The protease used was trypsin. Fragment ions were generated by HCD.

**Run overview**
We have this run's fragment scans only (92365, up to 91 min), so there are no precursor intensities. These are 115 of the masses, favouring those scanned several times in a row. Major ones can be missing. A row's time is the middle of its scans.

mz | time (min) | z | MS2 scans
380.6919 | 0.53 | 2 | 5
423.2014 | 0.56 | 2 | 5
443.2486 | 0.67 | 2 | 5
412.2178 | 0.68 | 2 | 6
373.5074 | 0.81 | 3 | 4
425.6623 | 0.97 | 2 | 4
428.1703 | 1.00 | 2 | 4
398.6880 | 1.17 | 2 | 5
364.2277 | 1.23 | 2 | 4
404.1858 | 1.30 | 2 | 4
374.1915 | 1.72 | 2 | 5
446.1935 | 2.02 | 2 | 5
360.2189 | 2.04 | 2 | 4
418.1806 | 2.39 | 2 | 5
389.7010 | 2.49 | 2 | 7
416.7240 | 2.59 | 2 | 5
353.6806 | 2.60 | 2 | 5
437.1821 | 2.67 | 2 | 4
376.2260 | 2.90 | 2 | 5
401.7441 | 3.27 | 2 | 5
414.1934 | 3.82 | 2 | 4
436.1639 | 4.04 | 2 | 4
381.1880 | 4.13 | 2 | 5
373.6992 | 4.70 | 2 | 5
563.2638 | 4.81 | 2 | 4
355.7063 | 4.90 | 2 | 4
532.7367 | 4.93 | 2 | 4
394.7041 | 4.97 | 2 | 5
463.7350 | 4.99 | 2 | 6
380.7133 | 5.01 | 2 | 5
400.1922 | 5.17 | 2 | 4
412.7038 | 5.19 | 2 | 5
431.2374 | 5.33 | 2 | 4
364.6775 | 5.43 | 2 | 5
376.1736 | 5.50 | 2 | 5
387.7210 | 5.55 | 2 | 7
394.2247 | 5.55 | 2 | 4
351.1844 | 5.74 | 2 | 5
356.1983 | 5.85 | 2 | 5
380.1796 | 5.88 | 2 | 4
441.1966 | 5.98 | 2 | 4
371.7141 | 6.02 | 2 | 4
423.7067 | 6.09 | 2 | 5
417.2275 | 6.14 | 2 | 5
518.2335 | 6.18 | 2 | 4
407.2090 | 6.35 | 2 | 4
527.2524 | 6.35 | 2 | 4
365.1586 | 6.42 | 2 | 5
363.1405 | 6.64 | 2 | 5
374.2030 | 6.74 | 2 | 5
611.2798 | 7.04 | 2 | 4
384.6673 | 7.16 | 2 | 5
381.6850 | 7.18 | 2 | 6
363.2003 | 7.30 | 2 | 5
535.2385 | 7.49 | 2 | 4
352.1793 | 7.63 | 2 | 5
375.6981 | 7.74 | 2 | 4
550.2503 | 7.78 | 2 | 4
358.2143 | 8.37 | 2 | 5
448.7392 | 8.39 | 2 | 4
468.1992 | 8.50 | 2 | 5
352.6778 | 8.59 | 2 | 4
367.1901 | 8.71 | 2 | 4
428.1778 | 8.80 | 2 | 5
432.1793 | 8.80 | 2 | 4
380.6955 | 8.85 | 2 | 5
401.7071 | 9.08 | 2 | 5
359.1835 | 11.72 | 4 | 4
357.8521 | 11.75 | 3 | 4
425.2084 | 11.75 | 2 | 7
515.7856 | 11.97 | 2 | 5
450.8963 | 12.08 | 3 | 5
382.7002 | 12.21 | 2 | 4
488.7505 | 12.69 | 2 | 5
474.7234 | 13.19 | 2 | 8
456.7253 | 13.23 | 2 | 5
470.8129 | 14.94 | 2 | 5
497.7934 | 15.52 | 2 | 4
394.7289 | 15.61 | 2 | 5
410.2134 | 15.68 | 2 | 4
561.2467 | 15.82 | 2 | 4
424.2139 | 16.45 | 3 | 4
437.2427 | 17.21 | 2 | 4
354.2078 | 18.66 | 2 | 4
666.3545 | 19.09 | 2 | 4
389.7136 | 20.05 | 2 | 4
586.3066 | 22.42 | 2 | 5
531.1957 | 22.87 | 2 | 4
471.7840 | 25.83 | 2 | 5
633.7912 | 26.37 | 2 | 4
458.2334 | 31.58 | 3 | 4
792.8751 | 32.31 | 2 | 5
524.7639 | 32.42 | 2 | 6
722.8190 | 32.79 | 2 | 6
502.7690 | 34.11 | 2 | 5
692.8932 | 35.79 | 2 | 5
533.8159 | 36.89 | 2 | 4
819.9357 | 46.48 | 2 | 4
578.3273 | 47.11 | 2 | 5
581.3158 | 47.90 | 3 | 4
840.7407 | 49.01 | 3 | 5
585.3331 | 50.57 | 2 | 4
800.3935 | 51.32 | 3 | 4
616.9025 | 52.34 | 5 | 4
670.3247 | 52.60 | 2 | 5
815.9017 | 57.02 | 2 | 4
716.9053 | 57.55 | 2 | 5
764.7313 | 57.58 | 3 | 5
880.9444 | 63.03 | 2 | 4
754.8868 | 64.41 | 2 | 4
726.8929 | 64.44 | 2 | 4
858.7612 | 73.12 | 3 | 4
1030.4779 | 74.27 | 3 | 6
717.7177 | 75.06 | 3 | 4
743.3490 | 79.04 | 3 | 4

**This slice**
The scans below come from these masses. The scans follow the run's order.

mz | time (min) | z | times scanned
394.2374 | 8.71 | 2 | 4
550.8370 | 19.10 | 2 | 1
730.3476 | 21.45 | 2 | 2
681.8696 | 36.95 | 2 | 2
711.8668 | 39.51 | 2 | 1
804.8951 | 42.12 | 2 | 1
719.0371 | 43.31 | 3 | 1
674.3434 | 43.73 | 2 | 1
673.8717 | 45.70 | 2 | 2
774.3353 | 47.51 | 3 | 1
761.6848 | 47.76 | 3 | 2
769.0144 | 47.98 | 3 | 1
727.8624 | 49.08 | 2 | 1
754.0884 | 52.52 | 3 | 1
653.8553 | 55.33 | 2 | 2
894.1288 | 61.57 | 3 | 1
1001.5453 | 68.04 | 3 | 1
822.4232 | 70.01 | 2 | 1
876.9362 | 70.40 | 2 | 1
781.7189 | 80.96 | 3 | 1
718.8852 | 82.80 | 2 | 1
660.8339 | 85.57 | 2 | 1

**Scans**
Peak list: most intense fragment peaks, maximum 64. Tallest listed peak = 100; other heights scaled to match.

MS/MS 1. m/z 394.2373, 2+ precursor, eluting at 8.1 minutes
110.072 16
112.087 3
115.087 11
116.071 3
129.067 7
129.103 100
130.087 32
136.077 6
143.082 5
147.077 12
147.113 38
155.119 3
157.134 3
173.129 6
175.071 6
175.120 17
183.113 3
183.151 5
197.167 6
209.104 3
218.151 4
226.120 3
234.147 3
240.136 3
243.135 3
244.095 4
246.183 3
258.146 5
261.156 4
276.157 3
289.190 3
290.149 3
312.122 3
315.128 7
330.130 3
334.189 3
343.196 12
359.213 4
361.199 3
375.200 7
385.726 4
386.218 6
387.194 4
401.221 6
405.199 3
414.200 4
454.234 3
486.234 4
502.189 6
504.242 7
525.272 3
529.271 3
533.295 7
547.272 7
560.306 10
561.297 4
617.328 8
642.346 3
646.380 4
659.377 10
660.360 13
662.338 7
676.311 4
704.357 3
Candidate: KVDQAVK - firm
What each peak is:
ion	m/z
y1-H2O	129.10
y1-NH3	130.09
y1	147.11
y2	246.18
internal DQA	315.13
b3	343.20
precursor-NH3++	385.73
internal VDQA	414.20
b4-NH3	454.23
b5-NH3	525.27
y5	560.31
y6-NH3	642.35
y6	659.38

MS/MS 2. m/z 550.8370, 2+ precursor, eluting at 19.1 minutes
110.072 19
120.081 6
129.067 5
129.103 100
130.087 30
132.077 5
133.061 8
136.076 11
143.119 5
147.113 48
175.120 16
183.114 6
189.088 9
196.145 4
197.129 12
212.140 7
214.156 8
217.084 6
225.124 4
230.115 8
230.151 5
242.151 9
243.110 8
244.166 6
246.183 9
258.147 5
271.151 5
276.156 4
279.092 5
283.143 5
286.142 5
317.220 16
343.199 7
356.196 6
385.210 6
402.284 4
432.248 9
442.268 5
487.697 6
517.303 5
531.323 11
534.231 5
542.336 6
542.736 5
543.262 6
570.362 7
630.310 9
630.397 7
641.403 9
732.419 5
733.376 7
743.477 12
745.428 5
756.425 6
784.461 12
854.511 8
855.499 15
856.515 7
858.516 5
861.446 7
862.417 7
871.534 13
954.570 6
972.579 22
Candidate: KTQLVVDAVK - firm
What each peak is:
ion	m/z
y1-H2O	129.10
y1-NH3	130.09
y1	147.11
b2-H2O	212.14
b2	230.15
y2	246.18
internal VDA	286.14
y3	317.22
internal TQL	343.20
internal VVDA	385.21
y4	432.25
internal TQLV	442.27
y5	531.32
b5	570.36
y7	743.48
b7	784.46
y8-NH3	854.51
b8	855.50
y8	871.53
b9	954.57
y9	972.58
Likely co-fragmented peptide: NQLIDDVRK (2+, m/z 550.81): b2 243.11, b3 356.20, y3 402.28, y6 745.43, y7 858.52

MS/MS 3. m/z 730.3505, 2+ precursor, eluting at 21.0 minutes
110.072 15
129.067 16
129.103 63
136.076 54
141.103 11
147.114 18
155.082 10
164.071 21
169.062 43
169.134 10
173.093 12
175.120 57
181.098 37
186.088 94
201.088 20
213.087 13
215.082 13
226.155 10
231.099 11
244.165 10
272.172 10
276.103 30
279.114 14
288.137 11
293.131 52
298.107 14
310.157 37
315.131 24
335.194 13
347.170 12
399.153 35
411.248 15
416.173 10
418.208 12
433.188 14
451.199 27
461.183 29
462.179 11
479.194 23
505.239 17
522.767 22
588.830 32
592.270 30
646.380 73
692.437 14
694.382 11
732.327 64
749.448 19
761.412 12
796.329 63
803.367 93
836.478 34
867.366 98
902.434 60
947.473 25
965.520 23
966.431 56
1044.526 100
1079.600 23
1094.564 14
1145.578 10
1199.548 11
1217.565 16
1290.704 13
Candidate: GQETPGEDPTLTSK - firm
What each peak is:
ion	m/z
y1-H2O	129.10
y1	147.11
b2-NH3	169.06
b2	186.09
b3-NH3	298.11
b3	315.13
y3	335.19
b4-NH3	399.15
y10++	522.77
y6	646.38
y7	761.41
y9	947.47
y10	1044.53
y11	1145.58

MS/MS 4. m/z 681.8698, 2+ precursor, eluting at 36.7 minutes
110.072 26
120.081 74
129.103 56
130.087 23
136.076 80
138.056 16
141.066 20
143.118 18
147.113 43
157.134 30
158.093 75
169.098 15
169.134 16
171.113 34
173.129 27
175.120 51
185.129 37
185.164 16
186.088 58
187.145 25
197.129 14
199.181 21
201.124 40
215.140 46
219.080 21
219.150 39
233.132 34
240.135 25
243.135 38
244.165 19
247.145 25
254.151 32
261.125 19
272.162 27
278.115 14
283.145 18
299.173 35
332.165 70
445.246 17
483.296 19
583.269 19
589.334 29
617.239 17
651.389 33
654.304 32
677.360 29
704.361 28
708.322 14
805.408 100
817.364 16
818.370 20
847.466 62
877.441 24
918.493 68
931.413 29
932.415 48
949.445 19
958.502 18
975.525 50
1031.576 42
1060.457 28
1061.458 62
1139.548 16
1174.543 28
Candidate: LAM[Oxidation]LLTDSQNIK - good
What each peak is:
ion	m/z
y1-H2O	129.10
y1-NH3	130.09
y1	147.11
a2	157.13
b2	185.13
b3	332.17
b4	445.25
y5	589.33
y6	704.36
y7	805.41
y8	918.49
y9	1031.58

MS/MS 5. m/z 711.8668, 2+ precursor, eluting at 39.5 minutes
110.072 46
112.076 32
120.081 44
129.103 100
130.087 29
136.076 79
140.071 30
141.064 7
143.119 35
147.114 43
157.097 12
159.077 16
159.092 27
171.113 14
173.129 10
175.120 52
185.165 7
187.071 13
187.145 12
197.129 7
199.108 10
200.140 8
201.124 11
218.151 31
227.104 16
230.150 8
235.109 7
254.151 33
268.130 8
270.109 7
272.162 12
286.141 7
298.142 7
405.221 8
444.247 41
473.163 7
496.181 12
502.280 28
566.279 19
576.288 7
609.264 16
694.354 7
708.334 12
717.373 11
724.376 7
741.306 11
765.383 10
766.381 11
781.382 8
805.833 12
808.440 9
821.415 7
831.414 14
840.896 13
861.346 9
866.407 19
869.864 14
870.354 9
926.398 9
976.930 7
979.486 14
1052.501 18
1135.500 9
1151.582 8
Candidate: ASLVDEHNIPEAK - firm
What each peak is:
ion	m/z
imm H	110.07
y1-H2O	129.10
y1-NH3	130.09
b2-H2O	141.06
y1	147.11
b2	159.08
y2-H2O	200.14
y2-NH3	201.12
y2	218.15
b3-H2O	254.15
b3	272.16
internal PEA	298.14
y4	444.25
internal DEHN	496.18
y10++	576.29
y7	808.44
b8	866.41
b9	979.49
y9	1052.50
y10	1151.58

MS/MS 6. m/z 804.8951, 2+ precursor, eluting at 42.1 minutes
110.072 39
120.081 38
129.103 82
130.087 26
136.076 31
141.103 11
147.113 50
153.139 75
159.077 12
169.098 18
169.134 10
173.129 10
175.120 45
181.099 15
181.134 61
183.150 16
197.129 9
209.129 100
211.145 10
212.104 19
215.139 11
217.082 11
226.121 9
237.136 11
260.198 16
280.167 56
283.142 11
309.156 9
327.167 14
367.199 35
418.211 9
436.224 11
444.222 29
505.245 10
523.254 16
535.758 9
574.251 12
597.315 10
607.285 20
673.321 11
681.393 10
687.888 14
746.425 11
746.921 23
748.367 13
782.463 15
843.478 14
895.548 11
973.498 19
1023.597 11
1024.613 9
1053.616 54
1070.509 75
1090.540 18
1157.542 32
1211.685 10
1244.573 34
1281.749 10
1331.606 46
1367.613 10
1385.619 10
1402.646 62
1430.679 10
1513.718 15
Candidate: KLEYDFDTFTTTK - tentative
What each peak is:
ion	m/z
imm F	120.08
y1-H2O	129.10
y1-NH3	130.09
imm Y	136.08
y1	147.11
y5	597.32
y11	1367.61

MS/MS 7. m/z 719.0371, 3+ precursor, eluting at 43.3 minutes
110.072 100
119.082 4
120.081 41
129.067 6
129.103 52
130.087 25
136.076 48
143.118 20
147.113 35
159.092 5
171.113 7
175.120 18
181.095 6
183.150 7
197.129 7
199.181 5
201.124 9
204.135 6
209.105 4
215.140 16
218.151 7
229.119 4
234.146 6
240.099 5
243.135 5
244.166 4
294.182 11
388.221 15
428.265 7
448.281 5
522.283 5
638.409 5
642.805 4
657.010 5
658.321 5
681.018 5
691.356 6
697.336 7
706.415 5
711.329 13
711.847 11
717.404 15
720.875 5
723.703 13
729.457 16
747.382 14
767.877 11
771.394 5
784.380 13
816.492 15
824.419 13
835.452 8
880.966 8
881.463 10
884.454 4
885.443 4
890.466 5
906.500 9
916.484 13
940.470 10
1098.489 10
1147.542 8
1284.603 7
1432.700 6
Candidate: RPGLGGMDVGYTIDHVVPSGK - good
What each peak is:
ion	m/z
imm H	110.07
y1-H2O	129.10
y1-NH3	130.09
imm Y	136.08
y1	147.11
y2	204.14
y4	388.22
b8	784.38
b17++	884.45
b10	940.47
b14	1432.70

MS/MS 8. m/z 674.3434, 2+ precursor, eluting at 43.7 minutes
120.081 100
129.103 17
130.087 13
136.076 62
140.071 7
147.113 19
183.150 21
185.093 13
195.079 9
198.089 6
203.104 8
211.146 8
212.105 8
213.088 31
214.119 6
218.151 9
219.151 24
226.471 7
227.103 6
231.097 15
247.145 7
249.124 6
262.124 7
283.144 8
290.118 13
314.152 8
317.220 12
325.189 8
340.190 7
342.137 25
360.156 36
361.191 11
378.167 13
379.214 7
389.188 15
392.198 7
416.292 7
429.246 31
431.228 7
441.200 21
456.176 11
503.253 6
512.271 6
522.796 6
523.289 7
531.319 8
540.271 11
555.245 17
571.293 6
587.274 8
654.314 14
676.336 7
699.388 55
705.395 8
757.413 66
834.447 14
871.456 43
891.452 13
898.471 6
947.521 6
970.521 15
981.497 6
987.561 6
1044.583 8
Candidate: ETFVNPEDVVAK - firm
What each peak is:
ion	m/z
imm F	120.08
y1-H2O	129.10
y1-NH3	130.09
y1	147.11
a2	203.10
internal NP	212.11
b2-H2O	213.09
internal VN	214.12
y2	218.15
internal FV-CO	219.15
internal PE	227.10
b2	231.10
internal FV	247.15
internal TF	249.12
y3	317.22
b3-H2O	360.16
internal FVN	361.19
b3	378.17
y7++	379.21
y4	416.29
internal PEDV	441.20
internal NPED	456.18
y5	531.32
internal PEDVV	540.27
y7	757.41
y8	871.46
y9	970.52

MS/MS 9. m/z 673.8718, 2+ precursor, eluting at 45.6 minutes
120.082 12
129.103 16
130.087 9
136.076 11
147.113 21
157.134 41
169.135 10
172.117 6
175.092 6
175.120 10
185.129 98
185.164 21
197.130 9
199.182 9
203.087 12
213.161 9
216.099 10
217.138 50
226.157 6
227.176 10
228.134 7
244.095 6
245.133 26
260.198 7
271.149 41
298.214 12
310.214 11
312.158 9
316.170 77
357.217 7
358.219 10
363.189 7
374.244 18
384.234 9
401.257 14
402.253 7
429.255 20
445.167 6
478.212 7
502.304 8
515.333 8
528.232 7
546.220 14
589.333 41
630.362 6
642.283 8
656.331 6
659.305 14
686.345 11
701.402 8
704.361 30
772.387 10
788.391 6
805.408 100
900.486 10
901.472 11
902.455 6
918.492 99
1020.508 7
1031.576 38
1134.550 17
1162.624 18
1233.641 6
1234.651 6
Against scan 4, this peptide measures about 16.00 Da lighter. Recurring here: that scan's b2, y1, y5, y6, y7, y8 and y9. Moved by the same mass: that scan's b3 to 316.17, b4 to 429.26.
Candidate: LAMLLTDSQNIK - good
What each peak is:
ion	m/z
y1-H2O	129.10
y1-NH3	130.09
y1	147.11
a2	157.13
internal AM-CO	175.09
b2	185.13
internal LL-CO	199.18
internal AM	203.09
internal SQ	216.10
internal ML-CO	217.14
internal LL	227.18
internal NI	228.13
internal ML	245.13
y2	260.20
b3	316.17
y3-NH3	357.22
internal MLL	358.22
y3	374.24
a4	401.26
b4	429.26
internal DSQN	445.17
y4	502.30
y5	589.33
y6-H2O	686.35
y6	704.36
y7	805.41
y8-H2O	900.49
y8-NH3	901.47
y8	918.49
y9	1031.58
y10	1162.62

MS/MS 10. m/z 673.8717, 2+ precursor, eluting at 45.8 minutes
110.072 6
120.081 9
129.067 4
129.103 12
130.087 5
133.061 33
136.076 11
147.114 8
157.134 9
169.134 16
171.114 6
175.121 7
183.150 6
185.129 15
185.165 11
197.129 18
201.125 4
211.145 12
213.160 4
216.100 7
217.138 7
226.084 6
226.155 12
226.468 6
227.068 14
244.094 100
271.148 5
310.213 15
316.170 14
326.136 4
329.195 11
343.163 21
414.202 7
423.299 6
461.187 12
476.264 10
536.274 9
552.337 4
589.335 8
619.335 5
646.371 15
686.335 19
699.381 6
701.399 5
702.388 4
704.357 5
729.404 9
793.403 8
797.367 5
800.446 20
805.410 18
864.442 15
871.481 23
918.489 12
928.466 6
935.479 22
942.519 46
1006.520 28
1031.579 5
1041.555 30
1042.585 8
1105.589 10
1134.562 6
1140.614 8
The same precursor as scan 9 and at about the same time. Recurring here: that scan's b2, b3, y1, y5, y6, y7, y8 and y9.
Candidate: LAMLLTDSQNIK - good
What each peak is:
ion	m/z
y1-H2O	129.10
y1-NH3	130.09
y1	147.11
a2	157.13
b2	185.13
b3	316.17
y5	589.34
y6	704.36
y7	805.41
y8	918.49
y9	1031.58

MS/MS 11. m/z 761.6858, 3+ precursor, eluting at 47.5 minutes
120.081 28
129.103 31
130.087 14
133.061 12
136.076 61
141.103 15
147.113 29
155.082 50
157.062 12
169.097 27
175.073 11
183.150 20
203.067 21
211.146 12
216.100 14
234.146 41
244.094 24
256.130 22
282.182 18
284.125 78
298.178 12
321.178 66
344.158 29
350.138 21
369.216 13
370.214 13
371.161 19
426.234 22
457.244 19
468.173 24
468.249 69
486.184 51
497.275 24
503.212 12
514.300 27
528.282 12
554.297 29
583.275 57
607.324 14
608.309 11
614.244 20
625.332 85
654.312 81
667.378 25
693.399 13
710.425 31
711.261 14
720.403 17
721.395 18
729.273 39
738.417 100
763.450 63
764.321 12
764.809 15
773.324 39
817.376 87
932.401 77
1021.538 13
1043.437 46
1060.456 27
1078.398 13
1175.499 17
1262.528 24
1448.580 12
Candidate: APISQQLPGESDQDYADFSSK - firm
What each peak is:
ion	m/z
imm F	120.08
y1-H2O	129.10
y1-NH3	130.09
imm Y	136.08
a2	141.10
y1	147.11
internal PG	155.08
internal SS-H2O	157.06
b2	169.10
internal SS	175.07
internal PI-CO	183.15
internal SD	203.07
internal PI	211.15
internal SQ	216.10
y2	234.15
internal DQ	244.09
b3	282.18
internal PGE	284.13
internal PIS	298.18
y3	321.18
internal SQQ	344.16
internal DYA	350.14
b4	369.22
internal PISQ	426.23
internal ISQQ	457.24
y4	468.25
internal PGESD	486.18
b5	497.28
internal PISQQ	554.30
y5	583.28
b6-H2O	607.32
b6-NH3	608.31
internal PGESDQ	614.24
b6	625.33
y6	654.31
internal PISQQL	667.38
a7	710.43
b7-H2O	720.40
b7-NH3	721.40
b7	738.42
y14-H2O++	764.32
y14-NH3++	764.81
y14++	773.32
y7	817.38
y8	932.40
b10	1021.54
y9-NH3	1043.44
y9	1060.46
y10	1175.50
y11	1262.53
y13	1448.58

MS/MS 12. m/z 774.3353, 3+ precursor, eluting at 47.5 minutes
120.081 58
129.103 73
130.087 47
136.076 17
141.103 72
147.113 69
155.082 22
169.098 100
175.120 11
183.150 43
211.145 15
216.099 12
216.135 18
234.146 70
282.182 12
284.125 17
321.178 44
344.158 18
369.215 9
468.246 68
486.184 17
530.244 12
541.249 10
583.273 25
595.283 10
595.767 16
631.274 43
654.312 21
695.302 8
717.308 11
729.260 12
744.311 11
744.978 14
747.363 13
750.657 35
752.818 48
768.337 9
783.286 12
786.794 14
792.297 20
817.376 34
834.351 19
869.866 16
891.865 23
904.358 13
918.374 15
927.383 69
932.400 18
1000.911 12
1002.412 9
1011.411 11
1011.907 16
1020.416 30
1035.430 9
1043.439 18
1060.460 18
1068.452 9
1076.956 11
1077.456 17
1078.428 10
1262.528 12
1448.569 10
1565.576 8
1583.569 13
Against scan 11, the neutral mass is about 37.95 Da heavier. The peaks in common include scan 11's y3, y4, y5, y6, y7, y8, y9 and y11. Shifted by that mass, divided by the ion's charge: scan 11's y14++ to 792.30.
Candidate: APISQQLPGESDQDYADFSSK + a calcium ion in place of two protons (+37.947 Da) (site open) - good
What each peak is:
ion	m/z
imm F	120.08
y1-H2O	129.10
y1-NH3	130.09
imm Y	136.08
a2	141.10
y1	147.11
internal PG	155.08
b2	169.10
internal PI-CO	183.15
internal PI	211.15
internal SQ	216.10
y2-H2O	216.14
y2	234.15
b3	282.18
y3	321.18
internal SQQ	344.16
b4	369.22
y4	468.25
y5	583.27
y6	654.31
y20+++	750.66
precursor-H2O+++	768.34
y14-H2O++	783.29
y14++	792.30
y7	817.38
y16-NH3++	904.36
y8	932.40
y18-H2O++	1011.41
y18-NH3++	1011.91
y18++	1020.42
y9-NH3	1043.44
y9	1060.46
y19-NH3++	1068.45
y19++	1076.96
y19++ isotope	1077.46
y11	1262.53
y14-H2O	1565.58

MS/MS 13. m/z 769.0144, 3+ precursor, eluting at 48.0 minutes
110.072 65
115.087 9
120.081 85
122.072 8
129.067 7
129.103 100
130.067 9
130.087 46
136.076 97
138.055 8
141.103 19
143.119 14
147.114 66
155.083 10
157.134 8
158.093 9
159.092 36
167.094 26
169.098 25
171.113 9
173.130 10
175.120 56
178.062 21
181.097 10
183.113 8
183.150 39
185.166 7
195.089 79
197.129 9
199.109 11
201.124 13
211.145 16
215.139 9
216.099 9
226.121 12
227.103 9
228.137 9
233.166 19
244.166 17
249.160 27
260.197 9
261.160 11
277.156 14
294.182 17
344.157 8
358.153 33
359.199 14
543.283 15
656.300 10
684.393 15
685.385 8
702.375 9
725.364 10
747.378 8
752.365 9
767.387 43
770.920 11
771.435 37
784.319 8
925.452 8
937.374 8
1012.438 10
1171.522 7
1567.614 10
Candidate: unknown

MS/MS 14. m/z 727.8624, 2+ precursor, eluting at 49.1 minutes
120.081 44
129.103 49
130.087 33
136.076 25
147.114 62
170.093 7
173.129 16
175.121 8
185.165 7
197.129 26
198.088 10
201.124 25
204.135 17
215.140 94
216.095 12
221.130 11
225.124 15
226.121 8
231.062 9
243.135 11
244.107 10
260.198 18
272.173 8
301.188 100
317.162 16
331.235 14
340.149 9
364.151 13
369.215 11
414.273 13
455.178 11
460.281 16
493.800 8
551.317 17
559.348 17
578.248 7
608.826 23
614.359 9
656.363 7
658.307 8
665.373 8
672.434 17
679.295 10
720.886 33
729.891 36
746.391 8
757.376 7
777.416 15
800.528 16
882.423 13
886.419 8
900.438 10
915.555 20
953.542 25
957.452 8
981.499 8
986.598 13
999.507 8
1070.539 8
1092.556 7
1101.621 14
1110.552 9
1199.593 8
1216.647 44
Candidate: GGTFTDVYAEIPGK - firm
What each peak is:
ion	m/z
imm F	120.08
y1-H2O	129.10
y1-NH3	130.09
imm Y	136.08
y1	147.11
b3-H2O	198.09
y2	204.14
y3	301.19
internal FTD	364.15
y4	414.27
y6	614.36
y7	777.42
y10	1092.56

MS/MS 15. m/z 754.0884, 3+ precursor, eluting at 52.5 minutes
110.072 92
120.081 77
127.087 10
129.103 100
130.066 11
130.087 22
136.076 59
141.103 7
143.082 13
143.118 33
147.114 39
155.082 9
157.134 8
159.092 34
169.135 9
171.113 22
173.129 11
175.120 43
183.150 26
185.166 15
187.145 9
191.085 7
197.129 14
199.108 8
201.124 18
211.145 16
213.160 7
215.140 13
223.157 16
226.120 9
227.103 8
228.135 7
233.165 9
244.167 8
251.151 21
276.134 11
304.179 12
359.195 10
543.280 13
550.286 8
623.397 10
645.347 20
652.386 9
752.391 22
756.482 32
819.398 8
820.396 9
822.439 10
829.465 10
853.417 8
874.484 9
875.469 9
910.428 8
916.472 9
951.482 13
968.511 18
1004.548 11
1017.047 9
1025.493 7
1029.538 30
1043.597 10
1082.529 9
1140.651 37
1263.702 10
Candidate: KVAIQLNDTHPTLAIPELMR - good
What each peak is:
ion	m/z
imm H	110.07
b3-H2O++	141.10
y1	175.12
b2-NH3	211.15
y5	645.35
y7	829.47
y16-NH3++	916.47
y18++	1017.05
y9	1043.60
y10	1140.65

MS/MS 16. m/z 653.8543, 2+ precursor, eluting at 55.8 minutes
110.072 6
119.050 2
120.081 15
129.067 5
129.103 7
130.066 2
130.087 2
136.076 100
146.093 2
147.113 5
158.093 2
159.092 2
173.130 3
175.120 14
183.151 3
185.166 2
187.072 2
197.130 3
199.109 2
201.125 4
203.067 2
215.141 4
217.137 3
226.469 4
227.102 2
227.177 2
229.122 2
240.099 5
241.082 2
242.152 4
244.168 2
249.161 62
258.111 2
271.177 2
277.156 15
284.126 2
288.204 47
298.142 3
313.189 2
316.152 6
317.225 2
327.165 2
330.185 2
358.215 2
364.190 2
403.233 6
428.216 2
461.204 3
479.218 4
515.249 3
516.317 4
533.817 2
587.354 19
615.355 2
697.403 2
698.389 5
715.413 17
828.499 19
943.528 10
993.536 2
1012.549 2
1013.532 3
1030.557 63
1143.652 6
Candidate: YLSDLQALDLR - firm
What each peak is:
ion	m/z
imm Y	136.08
y1-NH3	158.09
internal LS-CO	173.13
y1	175.12
internal LS	201.13
internal SD	203.07
internal LQ	242.15
a2	249.16
y2-NH3	271.18
b2	277.16
y2	288.20
internal LSD-H2O	298.14
internal LQA	313.19
internal LSD	316.15
y6++	358.22
b3	364.19
y3	403.23
internal DLQA	428.22
b4-H2O	461.20
b4	479.22
y4	516.32
y5	587.35
y6-H2O	697.40
y6-NH3	698.39
y6	715.41
y7	828.50
y8	943.53
y9-H2O	1012.55
y9-NH3	1013.53
y9	1030.56
y10	1143.65

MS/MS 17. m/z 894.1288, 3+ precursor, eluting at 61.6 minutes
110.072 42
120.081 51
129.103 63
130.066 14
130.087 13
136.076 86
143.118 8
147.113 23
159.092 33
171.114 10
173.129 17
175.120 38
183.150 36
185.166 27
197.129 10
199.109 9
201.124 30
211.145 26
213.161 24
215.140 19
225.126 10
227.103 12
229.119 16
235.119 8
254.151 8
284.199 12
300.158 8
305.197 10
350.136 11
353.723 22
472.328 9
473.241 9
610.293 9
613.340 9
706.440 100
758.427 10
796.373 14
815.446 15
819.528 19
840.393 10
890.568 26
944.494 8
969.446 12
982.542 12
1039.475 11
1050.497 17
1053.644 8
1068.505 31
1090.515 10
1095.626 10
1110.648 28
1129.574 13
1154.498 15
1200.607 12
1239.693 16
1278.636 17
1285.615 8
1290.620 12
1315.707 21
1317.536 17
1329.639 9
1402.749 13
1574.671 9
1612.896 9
Candidate: LDSGDGVSHTVPIYEGYALPHAILR - firm
What each peak is:
ion	m/z
imm H	110.07
imm Y	136.08
y1	175.12
internal PI-CO	183.15
internal VP	197.13
a2	201.12
internal PI	211.15
b2	229.12
internal PH	235.12
y5++	305.20
internal YEG	350.14
y6++	353.72
y4	472.33
y6	706.44
y13++	758.43
y7	819.53
y8	890.57
b10	969.45
b11-H2O	1050.50
b11	1068.51
y10	1110.65
y11	1239.69
b13	1278.64
y12	1402.75
y14	1612.90

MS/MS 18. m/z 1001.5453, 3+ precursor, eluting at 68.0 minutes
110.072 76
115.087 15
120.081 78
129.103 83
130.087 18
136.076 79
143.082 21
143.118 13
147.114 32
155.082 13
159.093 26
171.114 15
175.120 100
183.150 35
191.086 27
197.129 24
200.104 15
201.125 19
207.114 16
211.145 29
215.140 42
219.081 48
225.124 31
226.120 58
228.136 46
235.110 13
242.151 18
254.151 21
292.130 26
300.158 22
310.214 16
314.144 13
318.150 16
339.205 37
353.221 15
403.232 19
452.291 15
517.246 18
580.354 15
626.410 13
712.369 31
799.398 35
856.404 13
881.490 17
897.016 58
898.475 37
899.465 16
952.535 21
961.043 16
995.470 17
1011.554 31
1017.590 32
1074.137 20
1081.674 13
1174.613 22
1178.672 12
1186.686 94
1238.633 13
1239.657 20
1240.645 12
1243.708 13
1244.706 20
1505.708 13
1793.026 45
Candidate: no reliable match

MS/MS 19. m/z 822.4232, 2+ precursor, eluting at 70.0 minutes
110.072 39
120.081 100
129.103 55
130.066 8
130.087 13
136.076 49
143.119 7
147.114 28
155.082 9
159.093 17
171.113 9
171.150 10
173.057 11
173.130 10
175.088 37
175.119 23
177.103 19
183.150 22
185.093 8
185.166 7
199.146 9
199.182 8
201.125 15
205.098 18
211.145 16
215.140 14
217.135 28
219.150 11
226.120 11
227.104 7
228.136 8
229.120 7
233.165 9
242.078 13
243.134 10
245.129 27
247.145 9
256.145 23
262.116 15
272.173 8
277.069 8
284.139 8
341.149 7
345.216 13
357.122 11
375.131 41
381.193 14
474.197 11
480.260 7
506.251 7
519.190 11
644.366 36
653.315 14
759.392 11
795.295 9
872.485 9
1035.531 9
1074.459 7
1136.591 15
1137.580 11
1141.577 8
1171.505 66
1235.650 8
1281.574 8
Candidate: GFGFVTYLDPSVVDK - firm
What each peak is:
ion	m/z
imm F	120.08
y1-H2O	129.10
y1-NH3	130.09
imm Y	136.08
y1	147.11
a2	177.10
b2	205.10
b3	262.12
y6	644.37
y7	759.39
y8	872.49
y9	1035.53
y10	1136.59
y11	1235.65

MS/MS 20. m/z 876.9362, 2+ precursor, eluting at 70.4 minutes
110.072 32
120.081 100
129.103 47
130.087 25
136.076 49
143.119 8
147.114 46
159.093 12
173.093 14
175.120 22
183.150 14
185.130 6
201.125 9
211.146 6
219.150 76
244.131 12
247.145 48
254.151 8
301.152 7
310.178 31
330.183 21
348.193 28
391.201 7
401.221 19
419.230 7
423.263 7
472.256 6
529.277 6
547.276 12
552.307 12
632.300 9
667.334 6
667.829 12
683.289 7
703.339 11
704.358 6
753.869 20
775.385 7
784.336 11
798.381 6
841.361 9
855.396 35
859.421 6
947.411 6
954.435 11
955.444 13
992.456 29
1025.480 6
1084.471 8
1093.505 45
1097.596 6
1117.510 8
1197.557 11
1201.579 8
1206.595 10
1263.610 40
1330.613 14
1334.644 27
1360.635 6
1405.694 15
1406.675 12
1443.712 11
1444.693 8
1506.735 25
Candidate: FVTAAGITHGMDELYK - firm
What each peak is:
ion	m/z
imm H	110.07
imm F	120.08
y1-H2O	129.10
y1-NH3	130.09
imm Y	136.08
y1	147.11
internal TA	173.09
internal VT	201.13
a2	219.15
internal TAA	244.13
b2	247.15
internal TAAG	301.15
y2	310.18
b3-H2O	330.18
b3	348.19
b4-H2O	401.22
b4	419.23
y3	423.26
b5-H2O	472.26
b6-H2O	529.28
y4	552.31
y5	667.33
y12++	667.83
y13++	703.34
y14++	753.87
y6	798.38
y7	855.40
y8	992.46
y9	1093.51
b12	1201.58
y10	1206.60
y11	1263.61
b13	1330.61
y12	1334.64
y13	1405.69
b14	1443.71
y14	1506.74

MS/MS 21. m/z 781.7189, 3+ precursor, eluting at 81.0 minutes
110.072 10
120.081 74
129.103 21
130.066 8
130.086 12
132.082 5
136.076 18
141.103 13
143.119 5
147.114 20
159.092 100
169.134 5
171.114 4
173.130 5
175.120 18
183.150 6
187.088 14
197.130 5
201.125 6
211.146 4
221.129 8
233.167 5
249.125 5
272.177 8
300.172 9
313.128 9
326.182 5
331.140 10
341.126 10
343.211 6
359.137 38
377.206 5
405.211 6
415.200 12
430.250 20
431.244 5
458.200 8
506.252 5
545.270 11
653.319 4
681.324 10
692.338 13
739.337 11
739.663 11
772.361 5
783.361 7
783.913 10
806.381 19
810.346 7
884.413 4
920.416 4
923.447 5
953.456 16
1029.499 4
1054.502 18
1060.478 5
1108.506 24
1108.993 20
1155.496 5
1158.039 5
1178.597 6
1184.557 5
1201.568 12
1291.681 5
Candidate: LWDVQTGTQLFTFNFDSPAR - firm
What each peak is:
ion	m/z
imm F	120.08
imm W	159.09
y1	175.12
internal FT-CO	221.13
internal FT	249.13
a2	272.18
b2	300.17
y3-NH3	326.18
y3	343.21
b3	415.20
y5	545.27
y6	692.34
b7-NH3	783.36
y7	806.38
b8-NH3	884.41
y8	953.46
b9	1029.50
y9	1054.50
y10-NH3	1184.56
y10	1201.57

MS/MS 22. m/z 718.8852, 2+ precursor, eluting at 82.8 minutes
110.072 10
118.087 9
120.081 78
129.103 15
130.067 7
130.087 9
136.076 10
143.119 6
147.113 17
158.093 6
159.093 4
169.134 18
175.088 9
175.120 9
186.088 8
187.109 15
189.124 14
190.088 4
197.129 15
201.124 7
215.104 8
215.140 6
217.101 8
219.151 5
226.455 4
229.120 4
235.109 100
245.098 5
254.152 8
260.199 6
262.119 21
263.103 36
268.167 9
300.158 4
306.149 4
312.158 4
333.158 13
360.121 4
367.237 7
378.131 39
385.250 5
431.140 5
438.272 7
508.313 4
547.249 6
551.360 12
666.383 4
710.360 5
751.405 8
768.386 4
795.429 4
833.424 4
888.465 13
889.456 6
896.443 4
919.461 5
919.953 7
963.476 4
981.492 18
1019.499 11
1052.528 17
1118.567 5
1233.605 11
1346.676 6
Candidate: PGVIALDEADAPVAV - firm
What each peak is:
ion	m/z
y1	118.09
y2	189.12
b3	254.15
b4	367.24
y4	385.25
b5	438.27
b6	551.36
b7	666.38
b8	795.43
b10-H2O	963.48
b10	981.49
b11	1052.53

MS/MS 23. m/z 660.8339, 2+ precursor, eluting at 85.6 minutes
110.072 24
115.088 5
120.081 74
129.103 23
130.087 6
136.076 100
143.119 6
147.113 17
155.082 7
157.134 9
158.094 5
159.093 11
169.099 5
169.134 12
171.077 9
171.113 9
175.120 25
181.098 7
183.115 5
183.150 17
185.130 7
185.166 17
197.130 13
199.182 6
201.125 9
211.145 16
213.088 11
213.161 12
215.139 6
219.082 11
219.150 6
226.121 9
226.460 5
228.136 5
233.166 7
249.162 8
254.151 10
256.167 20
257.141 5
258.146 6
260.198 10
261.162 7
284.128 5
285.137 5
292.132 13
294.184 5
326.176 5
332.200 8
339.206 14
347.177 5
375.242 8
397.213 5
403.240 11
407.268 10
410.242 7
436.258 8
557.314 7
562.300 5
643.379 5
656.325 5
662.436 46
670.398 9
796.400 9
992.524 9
Candidate: none found

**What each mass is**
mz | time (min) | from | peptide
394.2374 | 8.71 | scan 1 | KVDQAVK
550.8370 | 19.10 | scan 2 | KTQLVVDAVK
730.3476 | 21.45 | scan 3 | GQETPGEDPTLTSK
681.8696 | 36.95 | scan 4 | LAM[Oxidation]LLTDSQNIK
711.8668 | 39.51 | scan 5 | ASLVDEHNIPEAK
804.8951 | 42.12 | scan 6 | KLEYDFDTFTTTK (only a guess)
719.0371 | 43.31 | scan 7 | RPGLGGMDVGYTIDHVVPSGK
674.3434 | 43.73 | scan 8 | ETFVNPEDVVAK
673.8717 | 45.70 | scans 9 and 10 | LAMLLTDSQNIK
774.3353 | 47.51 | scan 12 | APISQQLPGESDQDYADFSSK, carrying a calcium ion in place of two protons (+37.947 Da) at an undetermined site
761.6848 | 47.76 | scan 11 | APISQQLPGESDQDYADFSSK
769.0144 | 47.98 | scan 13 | no label
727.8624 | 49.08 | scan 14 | GGTFTDVYAEIPGK
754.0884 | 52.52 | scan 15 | KVAIQLNDTHPTLAIPELMR
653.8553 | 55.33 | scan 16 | YLSDLQALDLR
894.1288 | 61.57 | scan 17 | LDSGDGVSHTVPIYEGYALPHAILR
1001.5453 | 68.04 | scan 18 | no label
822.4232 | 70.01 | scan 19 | GFGFVTYLDPSVVDK
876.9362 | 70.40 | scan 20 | FVTAAGITHGMDELYK
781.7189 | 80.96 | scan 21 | LWDVQTGTQLFTFNFDSPAR
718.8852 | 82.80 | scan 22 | PGVIALDEADAPVAV
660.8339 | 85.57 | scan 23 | no label